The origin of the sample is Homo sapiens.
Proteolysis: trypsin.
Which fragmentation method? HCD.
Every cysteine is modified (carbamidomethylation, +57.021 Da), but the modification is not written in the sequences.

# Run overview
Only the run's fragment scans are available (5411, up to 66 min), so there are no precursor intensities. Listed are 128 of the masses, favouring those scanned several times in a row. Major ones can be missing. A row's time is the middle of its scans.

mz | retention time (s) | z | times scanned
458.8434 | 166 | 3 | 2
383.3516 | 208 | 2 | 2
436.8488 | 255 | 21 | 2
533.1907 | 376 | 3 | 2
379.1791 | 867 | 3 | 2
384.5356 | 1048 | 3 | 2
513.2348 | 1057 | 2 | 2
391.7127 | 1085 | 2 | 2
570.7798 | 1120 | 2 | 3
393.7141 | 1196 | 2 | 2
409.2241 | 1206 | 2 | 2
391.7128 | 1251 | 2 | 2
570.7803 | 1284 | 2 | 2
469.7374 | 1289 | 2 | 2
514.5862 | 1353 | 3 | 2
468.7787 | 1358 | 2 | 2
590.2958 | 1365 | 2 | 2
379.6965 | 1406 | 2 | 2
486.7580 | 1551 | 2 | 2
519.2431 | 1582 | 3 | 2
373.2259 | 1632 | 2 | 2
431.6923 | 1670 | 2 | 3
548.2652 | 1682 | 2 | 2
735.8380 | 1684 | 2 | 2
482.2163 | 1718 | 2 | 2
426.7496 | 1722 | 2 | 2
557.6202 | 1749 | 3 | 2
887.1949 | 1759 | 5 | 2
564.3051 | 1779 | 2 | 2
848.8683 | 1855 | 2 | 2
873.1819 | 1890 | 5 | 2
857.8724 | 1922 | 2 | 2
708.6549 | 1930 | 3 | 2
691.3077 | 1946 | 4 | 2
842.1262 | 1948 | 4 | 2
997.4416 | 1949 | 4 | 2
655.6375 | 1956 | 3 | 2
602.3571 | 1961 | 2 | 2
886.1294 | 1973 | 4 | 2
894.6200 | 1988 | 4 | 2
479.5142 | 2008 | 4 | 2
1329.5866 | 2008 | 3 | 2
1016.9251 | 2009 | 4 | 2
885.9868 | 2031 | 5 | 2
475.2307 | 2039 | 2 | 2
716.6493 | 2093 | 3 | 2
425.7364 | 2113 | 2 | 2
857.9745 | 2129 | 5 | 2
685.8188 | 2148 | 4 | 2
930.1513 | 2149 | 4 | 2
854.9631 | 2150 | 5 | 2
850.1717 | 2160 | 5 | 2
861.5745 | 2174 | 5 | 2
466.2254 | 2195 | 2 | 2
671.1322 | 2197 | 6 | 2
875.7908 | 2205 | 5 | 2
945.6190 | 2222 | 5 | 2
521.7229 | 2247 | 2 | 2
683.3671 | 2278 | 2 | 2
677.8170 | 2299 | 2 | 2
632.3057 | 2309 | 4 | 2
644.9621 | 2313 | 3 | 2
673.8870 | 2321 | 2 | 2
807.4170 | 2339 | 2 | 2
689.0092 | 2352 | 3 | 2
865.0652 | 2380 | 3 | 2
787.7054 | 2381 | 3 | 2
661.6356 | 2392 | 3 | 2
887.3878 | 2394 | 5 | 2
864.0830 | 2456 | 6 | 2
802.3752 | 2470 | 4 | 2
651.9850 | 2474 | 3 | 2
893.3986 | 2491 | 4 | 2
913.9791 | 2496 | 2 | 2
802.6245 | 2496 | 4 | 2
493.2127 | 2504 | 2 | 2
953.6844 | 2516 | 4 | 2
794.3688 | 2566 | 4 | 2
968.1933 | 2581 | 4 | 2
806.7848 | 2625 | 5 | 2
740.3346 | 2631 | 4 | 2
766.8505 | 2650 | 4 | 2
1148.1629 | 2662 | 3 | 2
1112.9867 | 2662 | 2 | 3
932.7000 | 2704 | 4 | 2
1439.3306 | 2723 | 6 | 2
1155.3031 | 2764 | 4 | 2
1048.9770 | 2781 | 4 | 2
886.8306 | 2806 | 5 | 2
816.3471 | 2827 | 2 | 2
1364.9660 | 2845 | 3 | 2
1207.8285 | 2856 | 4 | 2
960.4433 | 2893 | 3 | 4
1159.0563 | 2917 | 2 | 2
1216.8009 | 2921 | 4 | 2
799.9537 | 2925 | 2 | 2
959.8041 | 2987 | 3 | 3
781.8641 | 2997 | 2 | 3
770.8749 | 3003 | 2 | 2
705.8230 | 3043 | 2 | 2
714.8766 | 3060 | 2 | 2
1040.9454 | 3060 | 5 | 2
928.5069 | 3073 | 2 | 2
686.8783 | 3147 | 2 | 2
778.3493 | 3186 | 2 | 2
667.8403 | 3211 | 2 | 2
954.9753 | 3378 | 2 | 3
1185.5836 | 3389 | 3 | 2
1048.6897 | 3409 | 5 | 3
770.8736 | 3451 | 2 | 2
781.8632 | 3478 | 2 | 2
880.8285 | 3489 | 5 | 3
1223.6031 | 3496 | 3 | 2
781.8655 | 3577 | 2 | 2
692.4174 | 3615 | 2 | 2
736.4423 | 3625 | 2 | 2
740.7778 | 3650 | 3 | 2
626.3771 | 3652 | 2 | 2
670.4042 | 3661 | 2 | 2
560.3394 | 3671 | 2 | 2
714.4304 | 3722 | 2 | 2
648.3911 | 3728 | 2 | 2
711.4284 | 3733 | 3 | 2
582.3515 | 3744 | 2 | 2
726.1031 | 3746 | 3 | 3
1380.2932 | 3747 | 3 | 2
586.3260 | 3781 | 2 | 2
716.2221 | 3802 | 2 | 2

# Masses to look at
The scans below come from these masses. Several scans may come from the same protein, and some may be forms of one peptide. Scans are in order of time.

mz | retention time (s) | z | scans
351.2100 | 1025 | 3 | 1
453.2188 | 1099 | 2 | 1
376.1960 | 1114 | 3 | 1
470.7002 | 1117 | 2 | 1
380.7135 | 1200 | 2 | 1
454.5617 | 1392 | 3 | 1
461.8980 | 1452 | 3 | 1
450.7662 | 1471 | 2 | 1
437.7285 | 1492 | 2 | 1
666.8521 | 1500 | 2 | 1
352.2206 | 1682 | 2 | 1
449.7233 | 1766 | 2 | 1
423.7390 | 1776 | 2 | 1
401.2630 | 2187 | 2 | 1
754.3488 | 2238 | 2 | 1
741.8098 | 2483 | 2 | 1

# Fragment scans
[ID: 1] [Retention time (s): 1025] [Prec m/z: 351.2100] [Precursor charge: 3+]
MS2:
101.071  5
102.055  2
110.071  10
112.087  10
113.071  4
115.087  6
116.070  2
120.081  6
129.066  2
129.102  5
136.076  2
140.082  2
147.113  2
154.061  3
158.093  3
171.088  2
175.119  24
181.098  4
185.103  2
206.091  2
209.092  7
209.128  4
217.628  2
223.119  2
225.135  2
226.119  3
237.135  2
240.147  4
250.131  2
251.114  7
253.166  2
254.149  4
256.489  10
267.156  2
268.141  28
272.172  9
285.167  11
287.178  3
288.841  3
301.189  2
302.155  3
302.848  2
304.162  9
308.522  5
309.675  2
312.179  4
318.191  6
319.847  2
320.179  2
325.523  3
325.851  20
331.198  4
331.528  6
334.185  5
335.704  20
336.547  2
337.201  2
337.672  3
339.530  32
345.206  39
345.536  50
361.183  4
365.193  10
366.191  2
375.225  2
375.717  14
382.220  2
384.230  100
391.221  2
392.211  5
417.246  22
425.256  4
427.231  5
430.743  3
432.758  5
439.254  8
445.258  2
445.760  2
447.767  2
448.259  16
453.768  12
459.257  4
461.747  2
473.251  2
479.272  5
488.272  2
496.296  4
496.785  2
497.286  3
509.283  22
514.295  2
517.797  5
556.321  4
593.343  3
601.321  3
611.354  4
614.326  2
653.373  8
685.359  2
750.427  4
Shortlist:
* QRPPRLER (probable, 95%)
Source protein: Segment polarity protein dishevelled homolog DVL-2 (DVL2, O14641)
Annotated peaks: 101.071 -> a1 | 102.055 -> E immonium | 112.087 -> R-NH3 immonium | 158.093 -> y1-NH3 | 175.119 -> y1 | 209.128 -> y3²⁺ | 256.489 -> y6³⁺ | 267.156 -> b2-H2O | 268.141 -> b2-NH3 | 285.167 -> b2 | 287.178 -> y4²⁺ | 304.162 -> y2 | 308.522 -> y7³⁺ | 309.675 -> b5-NH3²⁺ | 318.191 -> b5²⁺ | 335.704 -> y5²⁺ | 345.206 -> precursor-H2O³⁺ | 345.536 -> precursor-NH3³⁺ | 365.193 -> b3-NH3 | 375.225 -> y6-H2O²⁺ | 375.717 -> y6-NH3²⁺ | 382.220 -> b3 | 384.230 -> y6²⁺ | 417.246 -> y3 | 430.743 -> b7-NH3²⁺ | 439.254 -> b7²⁺ | 453.768 -> y7-NH3²⁺ | 479.272 -> b4 | 556.321 -> y4-NH3 | 593.343 -> internal PPRLE | 653.373 -> y5-NH3 | 750.427 -> y6-NH3

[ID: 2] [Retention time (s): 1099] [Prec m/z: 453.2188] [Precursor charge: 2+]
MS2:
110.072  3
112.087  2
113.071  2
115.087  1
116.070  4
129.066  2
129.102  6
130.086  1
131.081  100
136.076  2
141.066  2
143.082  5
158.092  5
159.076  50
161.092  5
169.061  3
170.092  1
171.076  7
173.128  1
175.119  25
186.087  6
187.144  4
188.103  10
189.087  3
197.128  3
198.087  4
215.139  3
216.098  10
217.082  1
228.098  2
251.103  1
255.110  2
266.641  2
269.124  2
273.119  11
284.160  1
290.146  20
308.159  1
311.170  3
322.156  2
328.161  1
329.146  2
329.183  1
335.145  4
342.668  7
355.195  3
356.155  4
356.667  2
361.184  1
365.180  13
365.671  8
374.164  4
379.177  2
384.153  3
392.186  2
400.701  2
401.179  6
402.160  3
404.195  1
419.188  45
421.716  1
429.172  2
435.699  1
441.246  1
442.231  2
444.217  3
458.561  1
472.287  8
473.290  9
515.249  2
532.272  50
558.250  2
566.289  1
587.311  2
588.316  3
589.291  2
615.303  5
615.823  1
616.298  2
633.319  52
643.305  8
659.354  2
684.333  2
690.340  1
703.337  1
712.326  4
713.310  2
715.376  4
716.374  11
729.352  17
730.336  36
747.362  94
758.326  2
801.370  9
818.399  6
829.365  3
Shortlist:
* SANTLEDR (confident, 99%)
Source protein: DnaJ homolog subfamily C member 10 (DNAJC10, Q8IXB1)
Annotated peaks: 112.087 -> R-NH3 immonium | 131.081 -> a2 | 141.066 -> b2-H2O | 158.092 -> y1-NH3 | 159.076 -> b2 | 175.119 -> y1 | 186.087 -> internal AN | 187.144 -> internal TL-CO | 188.103 -> internal NT-CO | 197.128 -> internal TL-H2O | 198.087 -> internal NT-H2O | 215.139 -> internal TL | 216.098 -> internal NT | 255.110 -> b3-H2O | 266.641 -> y4²⁺ | 273.119 -> b3 | 290.146 -> y2 | 308.159 -> y5-H2O²⁺ | 311.170 -> internal NTL-H2O | 329.183 -> internal NTL | 356.155 -> b4-H2O | 365.180 -> y6-H2O²⁺ | 365.671 -> y6-NH3²⁺ | 374.164 -> b4 | 400.701 -> y7-H2O²⁺ | 401.179 -> y3-H2O | 402.160 -> y3-NH3 | 419.188 -> y3 | 444.217 -> precursor-H2O²⁺ | 515.249 -> y4-NH3 | 532.272 -> y4 | 615.303 -> y5-H2O | 616.298 -> b6 | 633.319 -> y5 | 713.310 -> b7-H2O | 729.352 -> y6-H2O | 730.336 -> y6-NH3 | 747.362 -> y6 | 801.370 -> y7-NH3 | 818.399 -> y7

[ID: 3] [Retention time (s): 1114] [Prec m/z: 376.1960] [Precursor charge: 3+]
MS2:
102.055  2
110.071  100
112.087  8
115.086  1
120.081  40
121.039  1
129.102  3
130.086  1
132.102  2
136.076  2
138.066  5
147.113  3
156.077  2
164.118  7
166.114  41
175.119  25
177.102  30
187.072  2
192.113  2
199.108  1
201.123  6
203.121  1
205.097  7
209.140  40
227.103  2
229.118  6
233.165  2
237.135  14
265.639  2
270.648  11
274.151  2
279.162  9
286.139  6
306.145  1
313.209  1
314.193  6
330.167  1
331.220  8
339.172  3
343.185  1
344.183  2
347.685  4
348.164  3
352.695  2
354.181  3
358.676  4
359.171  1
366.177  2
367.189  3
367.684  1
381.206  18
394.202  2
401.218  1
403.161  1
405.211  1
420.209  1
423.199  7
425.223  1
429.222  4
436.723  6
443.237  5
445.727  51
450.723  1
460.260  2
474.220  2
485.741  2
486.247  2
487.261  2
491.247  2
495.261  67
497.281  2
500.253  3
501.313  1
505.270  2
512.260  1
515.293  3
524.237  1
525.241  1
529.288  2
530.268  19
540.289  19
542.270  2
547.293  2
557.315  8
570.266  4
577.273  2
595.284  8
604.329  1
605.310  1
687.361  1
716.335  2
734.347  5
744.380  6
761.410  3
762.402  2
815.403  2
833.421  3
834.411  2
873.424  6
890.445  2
Shortlist:
* HVEGFPERR (confident, 99%)
Source protein: Segment polarity protein dishevelled homolog DVL-2 (DVL2, O14641)
Annotated peaks: 102.055 -> E immonium | 110.071 -> H immonium | 112.087 -> R-NH3 immonium | 120.081 -> F immonium | 166.114 -> y2²⁺ | 175.119 -> y1 | 177.102 -> internal GF-CO | 187.072 -> internal EG | 199.108 -> internal PE-CO | 201.123 -> internal VE-CO | 205.097 -> internal GF | 209.140 -> a2 | 227.103 -> internal PE | 229.118 -> internal VE | 237.135 -> b2 | 270.648 -> y4-NH3²⁺ | 279.162 -> y4²⁺ | 286.139 -> internal VEG | 313.209 -> y2-H2O | 314.193 -> y2-NH3 | 331.220 -> y2 | 344.183 -> y5-NH3²⁺ | 348.164 -> b3-H2O | 352.695 -> y5²⁺ | 366.177 -> b3 | 381.206 -> y6²⁺ | 423.199 -> b4 | 436.723 -> y7-H2O²⁺ | 443.237 -> y3-NH3 | 445.727 -> y7²⁺ | 460.260 -> y3 | 495.261 -> y8²⁺ | 530.268 -> internal FPER | 540.289 -> y4-NH3 | 542.270 -> a5 | 557.315 -> y4 | 570.266 -> b5 | 687.361 -> y5-NH3 | 744.380 -> y6-NH3 | 761.410 -> y6 | 873.424 -> y7-NH3 | 890.445 -> y7

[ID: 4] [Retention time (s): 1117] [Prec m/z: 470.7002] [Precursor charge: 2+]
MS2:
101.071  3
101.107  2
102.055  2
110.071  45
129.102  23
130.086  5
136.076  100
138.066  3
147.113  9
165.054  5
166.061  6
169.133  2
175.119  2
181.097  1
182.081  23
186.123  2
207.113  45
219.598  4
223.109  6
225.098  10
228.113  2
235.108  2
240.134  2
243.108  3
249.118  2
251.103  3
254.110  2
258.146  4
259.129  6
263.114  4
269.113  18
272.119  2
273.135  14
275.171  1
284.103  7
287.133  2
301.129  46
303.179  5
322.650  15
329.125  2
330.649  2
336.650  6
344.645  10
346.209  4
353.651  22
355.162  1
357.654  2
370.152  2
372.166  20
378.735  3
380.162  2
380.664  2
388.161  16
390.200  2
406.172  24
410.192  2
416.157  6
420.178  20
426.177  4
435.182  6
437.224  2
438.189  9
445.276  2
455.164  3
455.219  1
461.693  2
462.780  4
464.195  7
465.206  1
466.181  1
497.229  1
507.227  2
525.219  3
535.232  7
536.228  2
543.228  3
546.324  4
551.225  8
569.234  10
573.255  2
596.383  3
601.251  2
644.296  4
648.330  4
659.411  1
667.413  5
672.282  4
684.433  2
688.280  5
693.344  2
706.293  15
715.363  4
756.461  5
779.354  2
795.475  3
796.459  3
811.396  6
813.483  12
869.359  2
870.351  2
Shortlist:
* AYHYHSY (confident, 99%)
Source protein: DnaJ homolog subfamily C member 10 (DNAJC10, Q8IXB1)
Annotated peaks: 110.071 -> H immonium | 136.076 -> Y immonium | 182.081 -> y1 | 207.113 -> a2 | 225.098 -> internal HS | 235.108 -> b2 | 251.103 -> y2-H2O | 269.113 -> y2 | 273.135 -> internal YH-CO | 301.129 -> internal YH | 336.650 -> b5²⁺ | 344.645 -> y5-H2O²⁺ | 353.651 -> y5²⁺ | 372.166 -> b3 | 380.162 -> b6²⁺ | 388.161 -> y3-H2O | 406.172 -> y3 | 426.177 -> y6-H2O²⁺ | 435.182 -> y6²⁺ | 438.189 -> internal HYH | 461.693 -> precursor-H2O²⁺ | 464.195 -> internal YHY | 525.219 -> internal HYHS | 535.232 -> b4 | 551.225 -> y4-H2O | 569.234 -> y4 | 601.251 -> internal YHYH | 644.296 -> a5 | 672.282 -> b5 | 688.280 -> y5-H2O | 706.293 -> y5 | 869.359 -> y6

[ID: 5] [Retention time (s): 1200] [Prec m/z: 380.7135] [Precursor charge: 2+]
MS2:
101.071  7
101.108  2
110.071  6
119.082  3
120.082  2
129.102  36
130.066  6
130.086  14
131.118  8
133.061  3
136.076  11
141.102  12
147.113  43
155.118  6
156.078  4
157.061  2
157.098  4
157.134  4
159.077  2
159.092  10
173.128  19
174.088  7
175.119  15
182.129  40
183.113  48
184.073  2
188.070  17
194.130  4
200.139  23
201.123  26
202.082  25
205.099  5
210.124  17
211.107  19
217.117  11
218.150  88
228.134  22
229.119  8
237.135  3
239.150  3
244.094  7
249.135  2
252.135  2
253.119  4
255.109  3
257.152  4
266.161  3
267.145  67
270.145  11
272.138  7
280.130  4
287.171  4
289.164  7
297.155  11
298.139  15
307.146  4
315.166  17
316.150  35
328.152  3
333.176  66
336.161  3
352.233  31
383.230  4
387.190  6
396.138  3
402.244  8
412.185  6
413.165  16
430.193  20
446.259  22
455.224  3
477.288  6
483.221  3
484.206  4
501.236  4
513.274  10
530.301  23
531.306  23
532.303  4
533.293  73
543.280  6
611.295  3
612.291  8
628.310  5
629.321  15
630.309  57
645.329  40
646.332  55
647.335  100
Shortlist:
* LNSLDAK (confident, 99%)
Source protein: DnaJ homolog subfamily C member 10 (DNAJC10, Q8IXB1)
Annotated peaks: 101.108 -> K immonium | 129.102 -> y1-H2O | 130.086 -> y1-NH3 | 147.113 -> y1 | 174.088 -> internal NS-CO | 184.073 -> internal NS-H2O | 200.139 -> a2 | 201.123 -> y2-NH3 | 202.082 -> internal NS | 210.124 -> b2-H2O | 211.107 -> b2-NH3 | 218.150 -> y2 | 228.134 -> b2 | 229.119 -> internal LD | 287.171 -> a3 | 297.155 -> b3-H2O | 298.139 -> b3-NH3 | 315.166 -> b3 | 316.150 -> y3-NH3 | 333.176 -> y3 | 387.190 -> internal SLDA | 430.193 -> internal NSLD | 446.259 -> y4 | 533.293 -> y5 | 543.280 -> b5 | 629.321 -> y6-H2O | 630.309 -> y6-NH3 | 647.335 -> y6

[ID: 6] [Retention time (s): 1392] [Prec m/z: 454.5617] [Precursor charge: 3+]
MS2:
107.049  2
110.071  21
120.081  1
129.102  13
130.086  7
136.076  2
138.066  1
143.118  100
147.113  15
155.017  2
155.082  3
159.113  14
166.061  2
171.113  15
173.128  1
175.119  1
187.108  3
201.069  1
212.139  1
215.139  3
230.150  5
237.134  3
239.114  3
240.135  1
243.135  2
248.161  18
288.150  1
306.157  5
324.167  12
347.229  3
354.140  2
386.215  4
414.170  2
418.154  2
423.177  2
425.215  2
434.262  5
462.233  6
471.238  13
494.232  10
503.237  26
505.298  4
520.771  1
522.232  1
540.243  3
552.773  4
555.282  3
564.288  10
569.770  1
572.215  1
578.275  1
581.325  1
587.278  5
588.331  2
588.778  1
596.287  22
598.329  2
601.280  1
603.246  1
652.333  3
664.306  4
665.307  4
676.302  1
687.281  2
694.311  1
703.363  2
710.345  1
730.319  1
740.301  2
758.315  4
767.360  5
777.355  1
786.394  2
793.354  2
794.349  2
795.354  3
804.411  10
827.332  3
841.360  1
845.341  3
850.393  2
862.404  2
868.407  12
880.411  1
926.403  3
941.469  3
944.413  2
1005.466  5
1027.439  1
Shortlist:
* GLSVHTDM(ox)ASVTK (confident, 99%)
Source protein: Segment polarity protein dishevelled homolog DVL-2 (DVL2, O14641)
Annotated peaks: 110.071 -> H immonium | 129.102 -> y1-H2O | 130.086 -> y1-NH3 | 143.118 -> a2 | 147.113 -> y1 | 159.113 -> internal SV-CO | 171.113 -> b2 | 187.108 -> internal SV | 230.150 -> a3 | 237.134 -> internal VH | 239.114 -> internal HT | 240.135 -> b3-H2O | 248.161 -> y2 | 306.157 -> internal SVH-H2O | 324.167 -> internal SVH | 347.229 -> y3 | 354.140 -> internal HTD | 425.215 -> internal SVHT | 434.262 -> y4 | 471.238 -> y9-CH4SO²⁺ | 494.232 -> y9-H2O²⁺ | 503.237 -> y9²⁺ | 505.298 -> y5 | 520.771 -> y10-CH4SO²⁺ | 552.773 -> y10²⁺ | 564.288 -> y11-CH4SO²⁺ | 587.278 -> y11-H2O²⁺ | 596.287 -> y11²⁺ | 652.333 -> y6 | 703.363 -> y7-CH4SO | 710.345 -> b7 | 767.360 -> y7 | 804.411 -> y8-CH4SO | 850.393 -> y8-H2O | 868.407 -> y8 | 941.469 -> y9-CH4SO | 1005.466 -> y9

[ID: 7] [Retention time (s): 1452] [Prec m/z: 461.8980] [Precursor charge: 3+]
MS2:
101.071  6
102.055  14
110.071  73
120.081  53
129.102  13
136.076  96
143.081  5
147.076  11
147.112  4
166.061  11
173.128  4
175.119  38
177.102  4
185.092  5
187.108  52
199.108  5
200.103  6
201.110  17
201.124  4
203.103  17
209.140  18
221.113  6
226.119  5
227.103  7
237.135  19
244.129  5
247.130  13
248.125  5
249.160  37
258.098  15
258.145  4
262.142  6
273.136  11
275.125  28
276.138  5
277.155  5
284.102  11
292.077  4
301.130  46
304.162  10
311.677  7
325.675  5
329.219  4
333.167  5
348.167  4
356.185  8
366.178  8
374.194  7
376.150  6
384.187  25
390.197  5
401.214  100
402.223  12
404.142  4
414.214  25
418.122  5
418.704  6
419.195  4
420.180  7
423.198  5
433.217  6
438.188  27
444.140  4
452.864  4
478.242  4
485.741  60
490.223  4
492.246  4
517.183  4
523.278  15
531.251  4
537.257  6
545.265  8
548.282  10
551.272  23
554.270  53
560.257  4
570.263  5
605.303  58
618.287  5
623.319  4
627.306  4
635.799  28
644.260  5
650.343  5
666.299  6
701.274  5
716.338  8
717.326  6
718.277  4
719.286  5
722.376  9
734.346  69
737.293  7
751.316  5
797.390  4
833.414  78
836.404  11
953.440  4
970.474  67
Shortlist:
* LYHHVEGFPER (confident, 99%)
Source protein: Segment polarity protein dishevelled homolog DVL-2 (DVL2, O14641)
Annotated peaks: 102.055 -> E immonium | 110.071 -> H immonium | 120.081 -> F immonium | 136.076 -> Y immonium | 175.119 -> y1 | 199.108 -> internal PE-CO | 201.110 -> y3²⁺ | 209.140 -> internal HV-CO | 227.103 -> internal PE | 237.135 -> internal HV | 247.130 -> internal HH-CO | 249.160 -> a2 | 273.136 -> internal YH-CO | 275.125 -> internal HH | 276.138 -> b4²⁺ | 277.155 -> b2 | 301.130 -> internal YH | 304.162 -> y2 | 325.675 -> b5²⁺ | 348.167 -> internal HVE-H2O | 366.178 -> internal HVE | 374.194 -> internal HHV | 384.187 -> y3-NH3 | 390.197 -> b6²⁺ | 401.214 -> y3 | 414.214 -> b3 | 418.704 -> b7²⁺ | 423.198 -> internal HVEG | 438.188 -> internal YHH | 485.741 -> y8²⁺ | 523.278 -> a4 | 531.251 -> y4-NH3 | 537.257 -> internal YHHV | 545.265 -> y9-H2O²⁺ | 548.282 -> y4 | 551.272 -> b4 | 554.270 -> y9²⁺ | 605.303 -> y5 | 635.799 -> y10²⁺ | 650.343 -> b5 | 716.338 -> y6-H2O | 717.326 -> y6-NH3 | 734.346 -> y6 | 833.414 -> y7 | 836.404 -> b7 | 953.440 -> y8-NH3 | 970.474 -> y8

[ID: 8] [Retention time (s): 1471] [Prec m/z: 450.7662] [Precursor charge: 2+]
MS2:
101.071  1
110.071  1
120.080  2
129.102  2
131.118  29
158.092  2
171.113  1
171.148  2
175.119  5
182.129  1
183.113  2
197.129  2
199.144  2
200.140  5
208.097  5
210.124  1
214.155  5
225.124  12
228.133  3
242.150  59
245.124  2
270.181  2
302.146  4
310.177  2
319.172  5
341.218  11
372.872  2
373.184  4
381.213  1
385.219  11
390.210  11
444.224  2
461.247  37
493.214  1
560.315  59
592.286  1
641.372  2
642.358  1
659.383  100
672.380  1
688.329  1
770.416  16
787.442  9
Shortlist:
* LQVVAAGSR (confident, 99%)
Source protein: Zinc phosphodiesterase ELAC protein 2 (ELAC2, Q9BQ52)
Annotated peaks: 101.071 -> Q immonium | 158.092 -> y1-NH3 | 171.113 -> internal VA | 171.148 -> internal VV-CO | 175.119 -> y1 | 199.144 -> internal VV | 200.140 -> internal QV-CO | 214.155 -> a2 | 225.124 -> b2-NH3 | 228.133 -> internal QV | 242.150 -> b2 | 245.124 -> y2-NH3 | 270.181 -> internal VVA | 302.146 -> y3-NH3 | 319.172 -> y3 | 341.218 -> b3 | 373.184 -> y4-NH3 | 385.219 -> y8-H2O²⁺ | 390.210 -> y4 | 444.224 -> y5-NH3 | 461.247 -> y5 | 560.315 -> y6 | 641.372 -> y7-H2O | 642.358 -> y7-NH3 | 659.383 -> y7 | 770.416 -> y8-NH3 | 787.442 -> y8

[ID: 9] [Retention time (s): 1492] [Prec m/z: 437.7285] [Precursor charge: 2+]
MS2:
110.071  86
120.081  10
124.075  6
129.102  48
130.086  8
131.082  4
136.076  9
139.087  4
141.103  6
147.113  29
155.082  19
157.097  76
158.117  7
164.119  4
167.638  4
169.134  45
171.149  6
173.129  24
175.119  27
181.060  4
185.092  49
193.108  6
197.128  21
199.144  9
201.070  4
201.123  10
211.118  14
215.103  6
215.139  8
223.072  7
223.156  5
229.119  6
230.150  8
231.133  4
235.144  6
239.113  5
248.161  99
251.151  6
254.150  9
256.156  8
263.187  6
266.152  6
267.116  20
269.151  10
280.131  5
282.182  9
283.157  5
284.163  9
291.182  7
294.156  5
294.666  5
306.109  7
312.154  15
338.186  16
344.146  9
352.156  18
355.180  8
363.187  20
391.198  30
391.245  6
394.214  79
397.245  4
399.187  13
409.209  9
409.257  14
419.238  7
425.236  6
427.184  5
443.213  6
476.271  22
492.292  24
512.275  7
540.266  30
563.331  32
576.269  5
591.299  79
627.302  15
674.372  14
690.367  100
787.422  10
Shortlist:
* SPVDIDTK (confident, 99%)
Source protein: Carbonic anhydrase 2 (CA2, P00921, Bos taurus), a common contaminant
Annotated peaks: 129.102 -> y1-H2O | 130.086 -> y1-NH3 | 147.113 -> y1 | 157.097 -> a2 | 169.134 -> internal PV-CO | 185.092 -> b2 | 197.128 -> internal PV | 201.123 -> internal DI-CO | 215.103 -> internal VD | 229.119 -> internal DI | 230.150 -> y2-H2O | 231.133 -> y2-NH3 | 248.161 -> y2 | 266.152 -> b3-H2O | 284.163 -> b3 | 312.154 -> internal PVD | 344.146 -> internal DID | 363.187 -> y3 | 394.214 -> y7²⁺ | 399.187 -> b4 | 443.213 -> internal VDID | 476.271 -> y4 | 512.275 -> b5 | 540.266 -> internal PVDID | 591.299 -> y5 | 627.302 -> b6 | 690.367 -> y6 | 787.422 -> y7

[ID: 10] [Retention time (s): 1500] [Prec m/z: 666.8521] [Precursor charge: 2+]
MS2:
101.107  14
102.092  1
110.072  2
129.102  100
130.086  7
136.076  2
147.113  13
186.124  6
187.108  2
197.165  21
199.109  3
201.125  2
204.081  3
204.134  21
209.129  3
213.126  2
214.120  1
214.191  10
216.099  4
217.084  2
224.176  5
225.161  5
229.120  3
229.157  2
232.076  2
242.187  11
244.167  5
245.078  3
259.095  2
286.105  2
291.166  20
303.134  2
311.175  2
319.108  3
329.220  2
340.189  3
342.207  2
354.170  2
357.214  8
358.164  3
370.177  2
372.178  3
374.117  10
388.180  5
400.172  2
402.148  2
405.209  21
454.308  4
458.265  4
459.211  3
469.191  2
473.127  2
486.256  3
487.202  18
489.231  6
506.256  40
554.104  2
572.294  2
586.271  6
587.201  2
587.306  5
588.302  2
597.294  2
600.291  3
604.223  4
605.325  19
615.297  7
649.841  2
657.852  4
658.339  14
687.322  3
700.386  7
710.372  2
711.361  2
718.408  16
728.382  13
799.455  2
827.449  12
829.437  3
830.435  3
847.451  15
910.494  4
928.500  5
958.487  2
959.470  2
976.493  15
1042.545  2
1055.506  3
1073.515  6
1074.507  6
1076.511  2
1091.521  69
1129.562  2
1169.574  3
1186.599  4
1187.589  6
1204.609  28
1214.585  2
Shortlist:
* KIDEELVTNSGK (confident, 99%)
Source protein: Lymphoid-specific helicase (HELLS, Q9NRZ9)
Annotated peaks: 101.107 -> a1 | 129.102 -> y1-H2O | 130.086 -> y1-NH3 | 147.113 -> y1 | 186.124 -> y2-H2O | 187.108 -> y2-NH3 | 201.125 -> internal VT | 204.134 -> y2 | 214.191 -> a2 | 216.099 -> internal TN | 224.176 -> b2-H2O | 225.161 -> b2-NH3 | 229.120 -> internal ID | 242.187 -> b2 | 245.078 -> internal DE | 259.095 -> internal EE | 291.166 -> y3 | 329.220 -> a3 | 340.189 -> b3-NH3 | 357.214 -> b3 | 372.178 -> internal EEL | 374.117 -> internal DEE | 388.180 -> y4-NH3 | 405.209 -> y4 | 486.256 -> b4 | 487.202 -> internal IDEE | 489.231 -> y5-NH3 | 506.256 -> y5 | 587.306 -> a5 | 588.302 -> y6-NH3 | 597.294 -> b5-H2O | 605.325 -> y6 | 615.297 -> b5 | 657.852 -> precursor-H2O²⁺ | 658.339 -> precursor-NH3²⁺ | 700.386 -> a6 | 710.372 -> b6-H2O | 711.361 -> b6-NH3 | 718.408 -> y7 | 728.382 -> b6 | 799.455 -> a7 | 827.449 -> b7 | 829.437 -> y8-H2O | 830.435 -> y8-H2O M+1 | 847.451 -> y8 | 910.494 -> b8-H2O | 928.500 -> b8 | 958.487 -> y9-H2O | 959.470 -> y9-NH3 | 976.493 -> y9 | 1042.545 -> b9 | 1073.515 -> y10-H2O | 1091.521 -> y10 | 1129.562 -> b10 | 1169.574 -> b11-NH3 | 1186.599 -> b11 | 1187.589 -> y11-NH3 | 1204.609 -> y11

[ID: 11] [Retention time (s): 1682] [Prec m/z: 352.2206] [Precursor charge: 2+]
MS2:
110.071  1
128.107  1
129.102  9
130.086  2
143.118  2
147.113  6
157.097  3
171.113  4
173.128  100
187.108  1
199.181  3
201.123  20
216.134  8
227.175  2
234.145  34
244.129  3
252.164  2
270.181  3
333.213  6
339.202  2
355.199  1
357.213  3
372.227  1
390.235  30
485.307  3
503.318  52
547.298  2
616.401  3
Shortlist:
* SLLGVSK (confident, 99%)
Source protein: DnaJ homolog subfamily C member 10 (DNAJC10, Q8IXB1)
Annotated peaks: 129.102 -> y1-H2O | 130.086 -> y1-NH3 | 143.118 -> internal LG-CO | 147.113 -> y1 | 157.097 -> internal GV | 171.113 -> internal LG | 173.128 -> a2 | 187.108 -> y4-NH3²⁺ | 199.181 -> internal LL-CO | 201.123 -> b2 | 216.134 -> y2-H2O | 227.175 -> internal LL | 234.145 -> y2 | 244.129 -> internal GVS | 252.164 -> y5²⁺ | 270.181 -> internal LGV | 333.213 -> y3 | 357.213 -> internal LGVS | 372.227 -> y4-H2O | 390.235 -> y4 | 485.307 -> y5-H2O | 503.318 -> y5 | 616.401 -> y6

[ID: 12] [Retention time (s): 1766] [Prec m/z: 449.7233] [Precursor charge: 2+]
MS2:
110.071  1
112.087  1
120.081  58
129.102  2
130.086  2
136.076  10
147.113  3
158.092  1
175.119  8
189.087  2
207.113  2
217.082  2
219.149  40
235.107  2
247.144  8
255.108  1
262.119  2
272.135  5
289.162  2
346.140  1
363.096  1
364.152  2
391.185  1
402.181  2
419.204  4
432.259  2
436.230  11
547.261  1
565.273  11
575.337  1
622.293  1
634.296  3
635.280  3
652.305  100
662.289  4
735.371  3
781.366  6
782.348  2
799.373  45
Shortlist:
* VFSEFNR (confident, 99%)
Source protein: Zinc phosphodiesterase ELAC protein 2 (ELAC2, Q9BQ52)
Annotated peaks: 112.087 -> R-NH3 immonium | 120.081 -> F immonium | 158.092 -> y1-NH3 | 175.119 -> y1 | 189.087 -> internal SE-CO | 207.113 -> internal FS-CO | 217.082 -> internal SE | 219.149 -> a2 | 235.107 -> internal FS | 247.144 -> b2 | 262.119 -> internal FN | 272.135 -> y2-NH3 | 289.162 -> y2 | 346.140 -> internal FSE-H2O | 364.152 -> internal FSE | 391.185 -> y6-H2O²⁺ | 419.204 -> y3-NH3 | 436.230 -> y3 | 547.261 -> y4-H2O | 565.273 -> y4 | 634.296 -> y5-H2O | 635.280 -> y5-NH3 | 652.305 -> y5 | 781.366 -> y6-H2O | 782.348 -> y6-NH3 | 799.373 -> y6

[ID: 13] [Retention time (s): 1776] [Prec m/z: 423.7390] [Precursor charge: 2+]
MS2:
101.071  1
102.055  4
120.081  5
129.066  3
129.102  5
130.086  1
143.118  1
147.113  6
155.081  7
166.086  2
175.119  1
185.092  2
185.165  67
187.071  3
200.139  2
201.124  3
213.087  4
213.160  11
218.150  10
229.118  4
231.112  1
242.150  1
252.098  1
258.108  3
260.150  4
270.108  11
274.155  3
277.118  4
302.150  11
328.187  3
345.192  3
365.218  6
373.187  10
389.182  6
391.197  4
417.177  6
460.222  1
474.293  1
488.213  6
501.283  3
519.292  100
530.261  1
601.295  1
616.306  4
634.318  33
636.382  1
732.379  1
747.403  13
Shortlist:
* VIDPGFAK (confident, 99%)
Source protein: ATP-dependent RNA helicase DHX15 (DHX15, O43143)
Annotated peaks: 120.081 -> F immonium | 129.102 -> y1-H2O | 130.086 -> y1-NH3 | 147.113 -> y1 | 155.081 -> internal PG | 185.092 -> internal DP-CO | 185.165 -> a2 | 200.139 -> y2-H2O | 201.124 -> y2-NH3 | 213.087 -> internal DP | 213.160 -> b2 | 218.150 -> y2 | 229.118 -> internal ID | 260.150 -> y5²⁺ | 270.108 -> internal DPG | 302.150 -> internal PGF | 328.187 -> b3 | 365.218 -> y3 | 373.187 -> internal PGFA | 417.177 -> internal DPGF | 519.292 -> y5 | 616.306 -> y6-H2O | 634.318 -> y6 | 747.403 -> y7

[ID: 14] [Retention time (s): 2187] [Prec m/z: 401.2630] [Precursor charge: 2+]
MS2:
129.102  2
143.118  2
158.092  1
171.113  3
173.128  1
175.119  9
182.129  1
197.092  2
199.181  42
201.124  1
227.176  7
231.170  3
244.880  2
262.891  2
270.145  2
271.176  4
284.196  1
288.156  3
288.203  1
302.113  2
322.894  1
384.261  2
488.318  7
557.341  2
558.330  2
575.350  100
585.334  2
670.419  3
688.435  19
Shortlist:
* LISSLLR (confident, 98%)
Source protein: Zinc phosphodiesterase ELAC protein 2 (ELAC2, Q9BQ52) (or a close relative)
Annotated peaks: 158.092 -> y1-NH3 | 173.128 -> internal IS-CO | 175.119 -> y1 | 199.181 -> a2 | 201.124 -> internal IS | 227.176 -> b2 | 270.145 -> internal ISS-H2O | 271.176 -> y2-NH3 | 288.156 -> internal ISS | 288.203 -> y2 | 384.261 -> y3-NH3 | 488.318 -> y4 | 557.341 -> y5-H2O | 558.330 -> y5-NH3 | 575.350 -> y5 | 670.419 -> y6-H2O | 688.435 -> y6

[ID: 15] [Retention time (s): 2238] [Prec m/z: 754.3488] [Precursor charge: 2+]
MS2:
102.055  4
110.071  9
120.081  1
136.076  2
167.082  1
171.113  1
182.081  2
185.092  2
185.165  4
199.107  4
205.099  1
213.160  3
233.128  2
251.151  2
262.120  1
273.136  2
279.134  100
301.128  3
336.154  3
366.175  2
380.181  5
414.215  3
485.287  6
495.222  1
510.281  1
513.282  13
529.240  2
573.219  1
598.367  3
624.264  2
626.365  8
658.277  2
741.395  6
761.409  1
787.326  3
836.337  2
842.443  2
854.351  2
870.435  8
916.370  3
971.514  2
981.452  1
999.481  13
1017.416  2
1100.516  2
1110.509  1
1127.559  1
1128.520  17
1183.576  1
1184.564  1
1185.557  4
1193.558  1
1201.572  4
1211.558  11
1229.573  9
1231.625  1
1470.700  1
Shortlist:
* VIYHLDEEETPY (confident, 99%)
Source protein: Segment polarity protein dishevelled homolog DVL-2 (DVL2, O14641)
Annotated peaks: 102.055 -> E immonium | 110.071 -> H immonium | 136.076 -> Y immonium | 171.113 -> internal TP-CO | 182.081 -> y1 | 185.165 -> a2 | 199.107 -> internal TP | 213.160 -> b2 | 251.151 -> internal HL | 273.136 -> internal YH-CO | 279.134 -> y2 | 301.128 -> internal YH | 366.175 -> internal HLD | 380.181 -> y3 | 414.215 -> internal IYH | 485.287 -> a4 | 495.222 -> internal HLDE | 513.282 -> b4 | 529.240 -> internal YHLD | 598.367 -> a5 | 626.365 -> b5 | 741.395 -> b6 | 842.443 -> a7 | 870.435 -> b7 | 999.481 -> b8 | 1110.509 -> b9-H2O | 1128.520 -> b9 | 1201.572 -> a10 | 1211.558 -> b10-H2O | 1229.573 -> b10

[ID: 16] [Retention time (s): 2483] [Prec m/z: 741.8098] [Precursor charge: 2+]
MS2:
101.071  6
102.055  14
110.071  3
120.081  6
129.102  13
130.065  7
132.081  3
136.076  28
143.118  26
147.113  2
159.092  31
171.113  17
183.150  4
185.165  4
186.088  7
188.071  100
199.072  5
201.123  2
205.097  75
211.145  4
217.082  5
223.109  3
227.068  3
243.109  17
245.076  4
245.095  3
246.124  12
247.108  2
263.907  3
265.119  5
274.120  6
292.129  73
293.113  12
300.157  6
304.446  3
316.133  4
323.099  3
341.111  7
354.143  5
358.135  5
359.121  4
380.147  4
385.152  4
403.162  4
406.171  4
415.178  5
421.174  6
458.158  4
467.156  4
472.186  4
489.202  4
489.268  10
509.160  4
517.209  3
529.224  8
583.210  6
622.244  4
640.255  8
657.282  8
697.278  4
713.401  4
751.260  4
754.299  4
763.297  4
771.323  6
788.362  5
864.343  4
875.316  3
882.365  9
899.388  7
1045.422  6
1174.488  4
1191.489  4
Shortlist:
* GLEDNQGGQYESW (confident, 99%)
Source protein: DnaJ homolog subfamily C member 10 (DNAJC10, Q8IXB1)
Annotated peaks: 101.071 -> Q immonium | 102.055 -> E immonium | 136.076 -> Y immonium | 143.118 -> a2 | 159.092 -> W immonium | 171.113 -> b2 | 186.088 -> internal QG | 199.072 -> internal ES-H2O | 205.097 -> y1 | 217.082 -> internal ES | 227.068 -> internal ED-H2O | 243.109 -> internal NQ | 245.076 -> internal ED | 265.119 -> internal YE-CO | 274.120 -> y2-H2O | 292.129 -> y2 | 293.113 -> internal YE | 300.157 -> b3 | 341.111 -> internal EDN-H2O | 358.135 -> internal DNQ | 359.121 -> internal EDN | 380.147 -> internal YES | 403.162 -> y3-H2O | 406.171 -> internal GGQY | 415.178 -> b4 | 421.174 -> y3 | 529.224 -> b5 | 640.255 -> b6-NH3 | 657.282 -> b6 | 697.278 -> b7-NH3 | 754.299 -> b8-NH3 | 771.323 -> b8 | 882.365 -> b9-NH3 | 899.388 -> b9 | 1045.422 -> b10-NH3 | 1191.489 -> b11

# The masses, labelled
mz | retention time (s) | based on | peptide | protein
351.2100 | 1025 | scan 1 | QRPPRLER | DVL2
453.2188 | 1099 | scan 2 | SANTLEDR | DNAJC10
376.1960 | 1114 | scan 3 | HVEGFPERR | DVL2
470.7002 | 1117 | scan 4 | AYHYHSY | DNAJC10
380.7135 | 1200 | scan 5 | LNSLDAK | DNAJC10
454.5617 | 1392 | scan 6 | GLSVHTDM(ox)ASVTK | DVL2
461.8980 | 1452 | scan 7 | LYHHVEGFPER | DVL2
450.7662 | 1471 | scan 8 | LQVVAAGSR | ELAC2
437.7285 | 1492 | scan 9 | SPVDIDTK | CA2 of Bos taurus, a contaminant
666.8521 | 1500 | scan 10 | KIDEELVTNSGK | HELLS
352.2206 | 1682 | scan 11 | SLLGVSK | DNAJC10
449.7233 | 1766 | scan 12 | VFSEFNR | ELAC2
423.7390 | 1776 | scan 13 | VIDPGFAK | DHX15
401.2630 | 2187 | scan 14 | LISSLLR | ELAC2 (or a close relative)
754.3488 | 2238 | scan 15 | VIYHLDEEETPY | DVL2
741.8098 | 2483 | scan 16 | GLEDNQGGQYESW | DNAJC10

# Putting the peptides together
- Scans 1, 3, 6, 7 and 15: 5 peptides of Segment polarity protein dishevelled homolog DVL-2 (DVL2, O14641). These scans cover residues 16-27, 242-249, 416-428 and 462-473 of its 736 residues.
- Scans 2, 4, 5, 11 and 16: 5 peptides of DnaJ homolog subfamily C member 10 (DNAJC10, Q8IXB1). These scans cover residues 38-44, 103-115, 331-337, 354-361 and 644-650 of its 793 residues.
- Scans 8, 12 and 14: 3 peptides of Zinc phosphodiesterase ELAC protein 2 (ELAC2, Q9BQ52). These scans cover residues 60-68, 76-82 and 624-630 of its 826 residues. 1 of the peptides could also come from a close relative.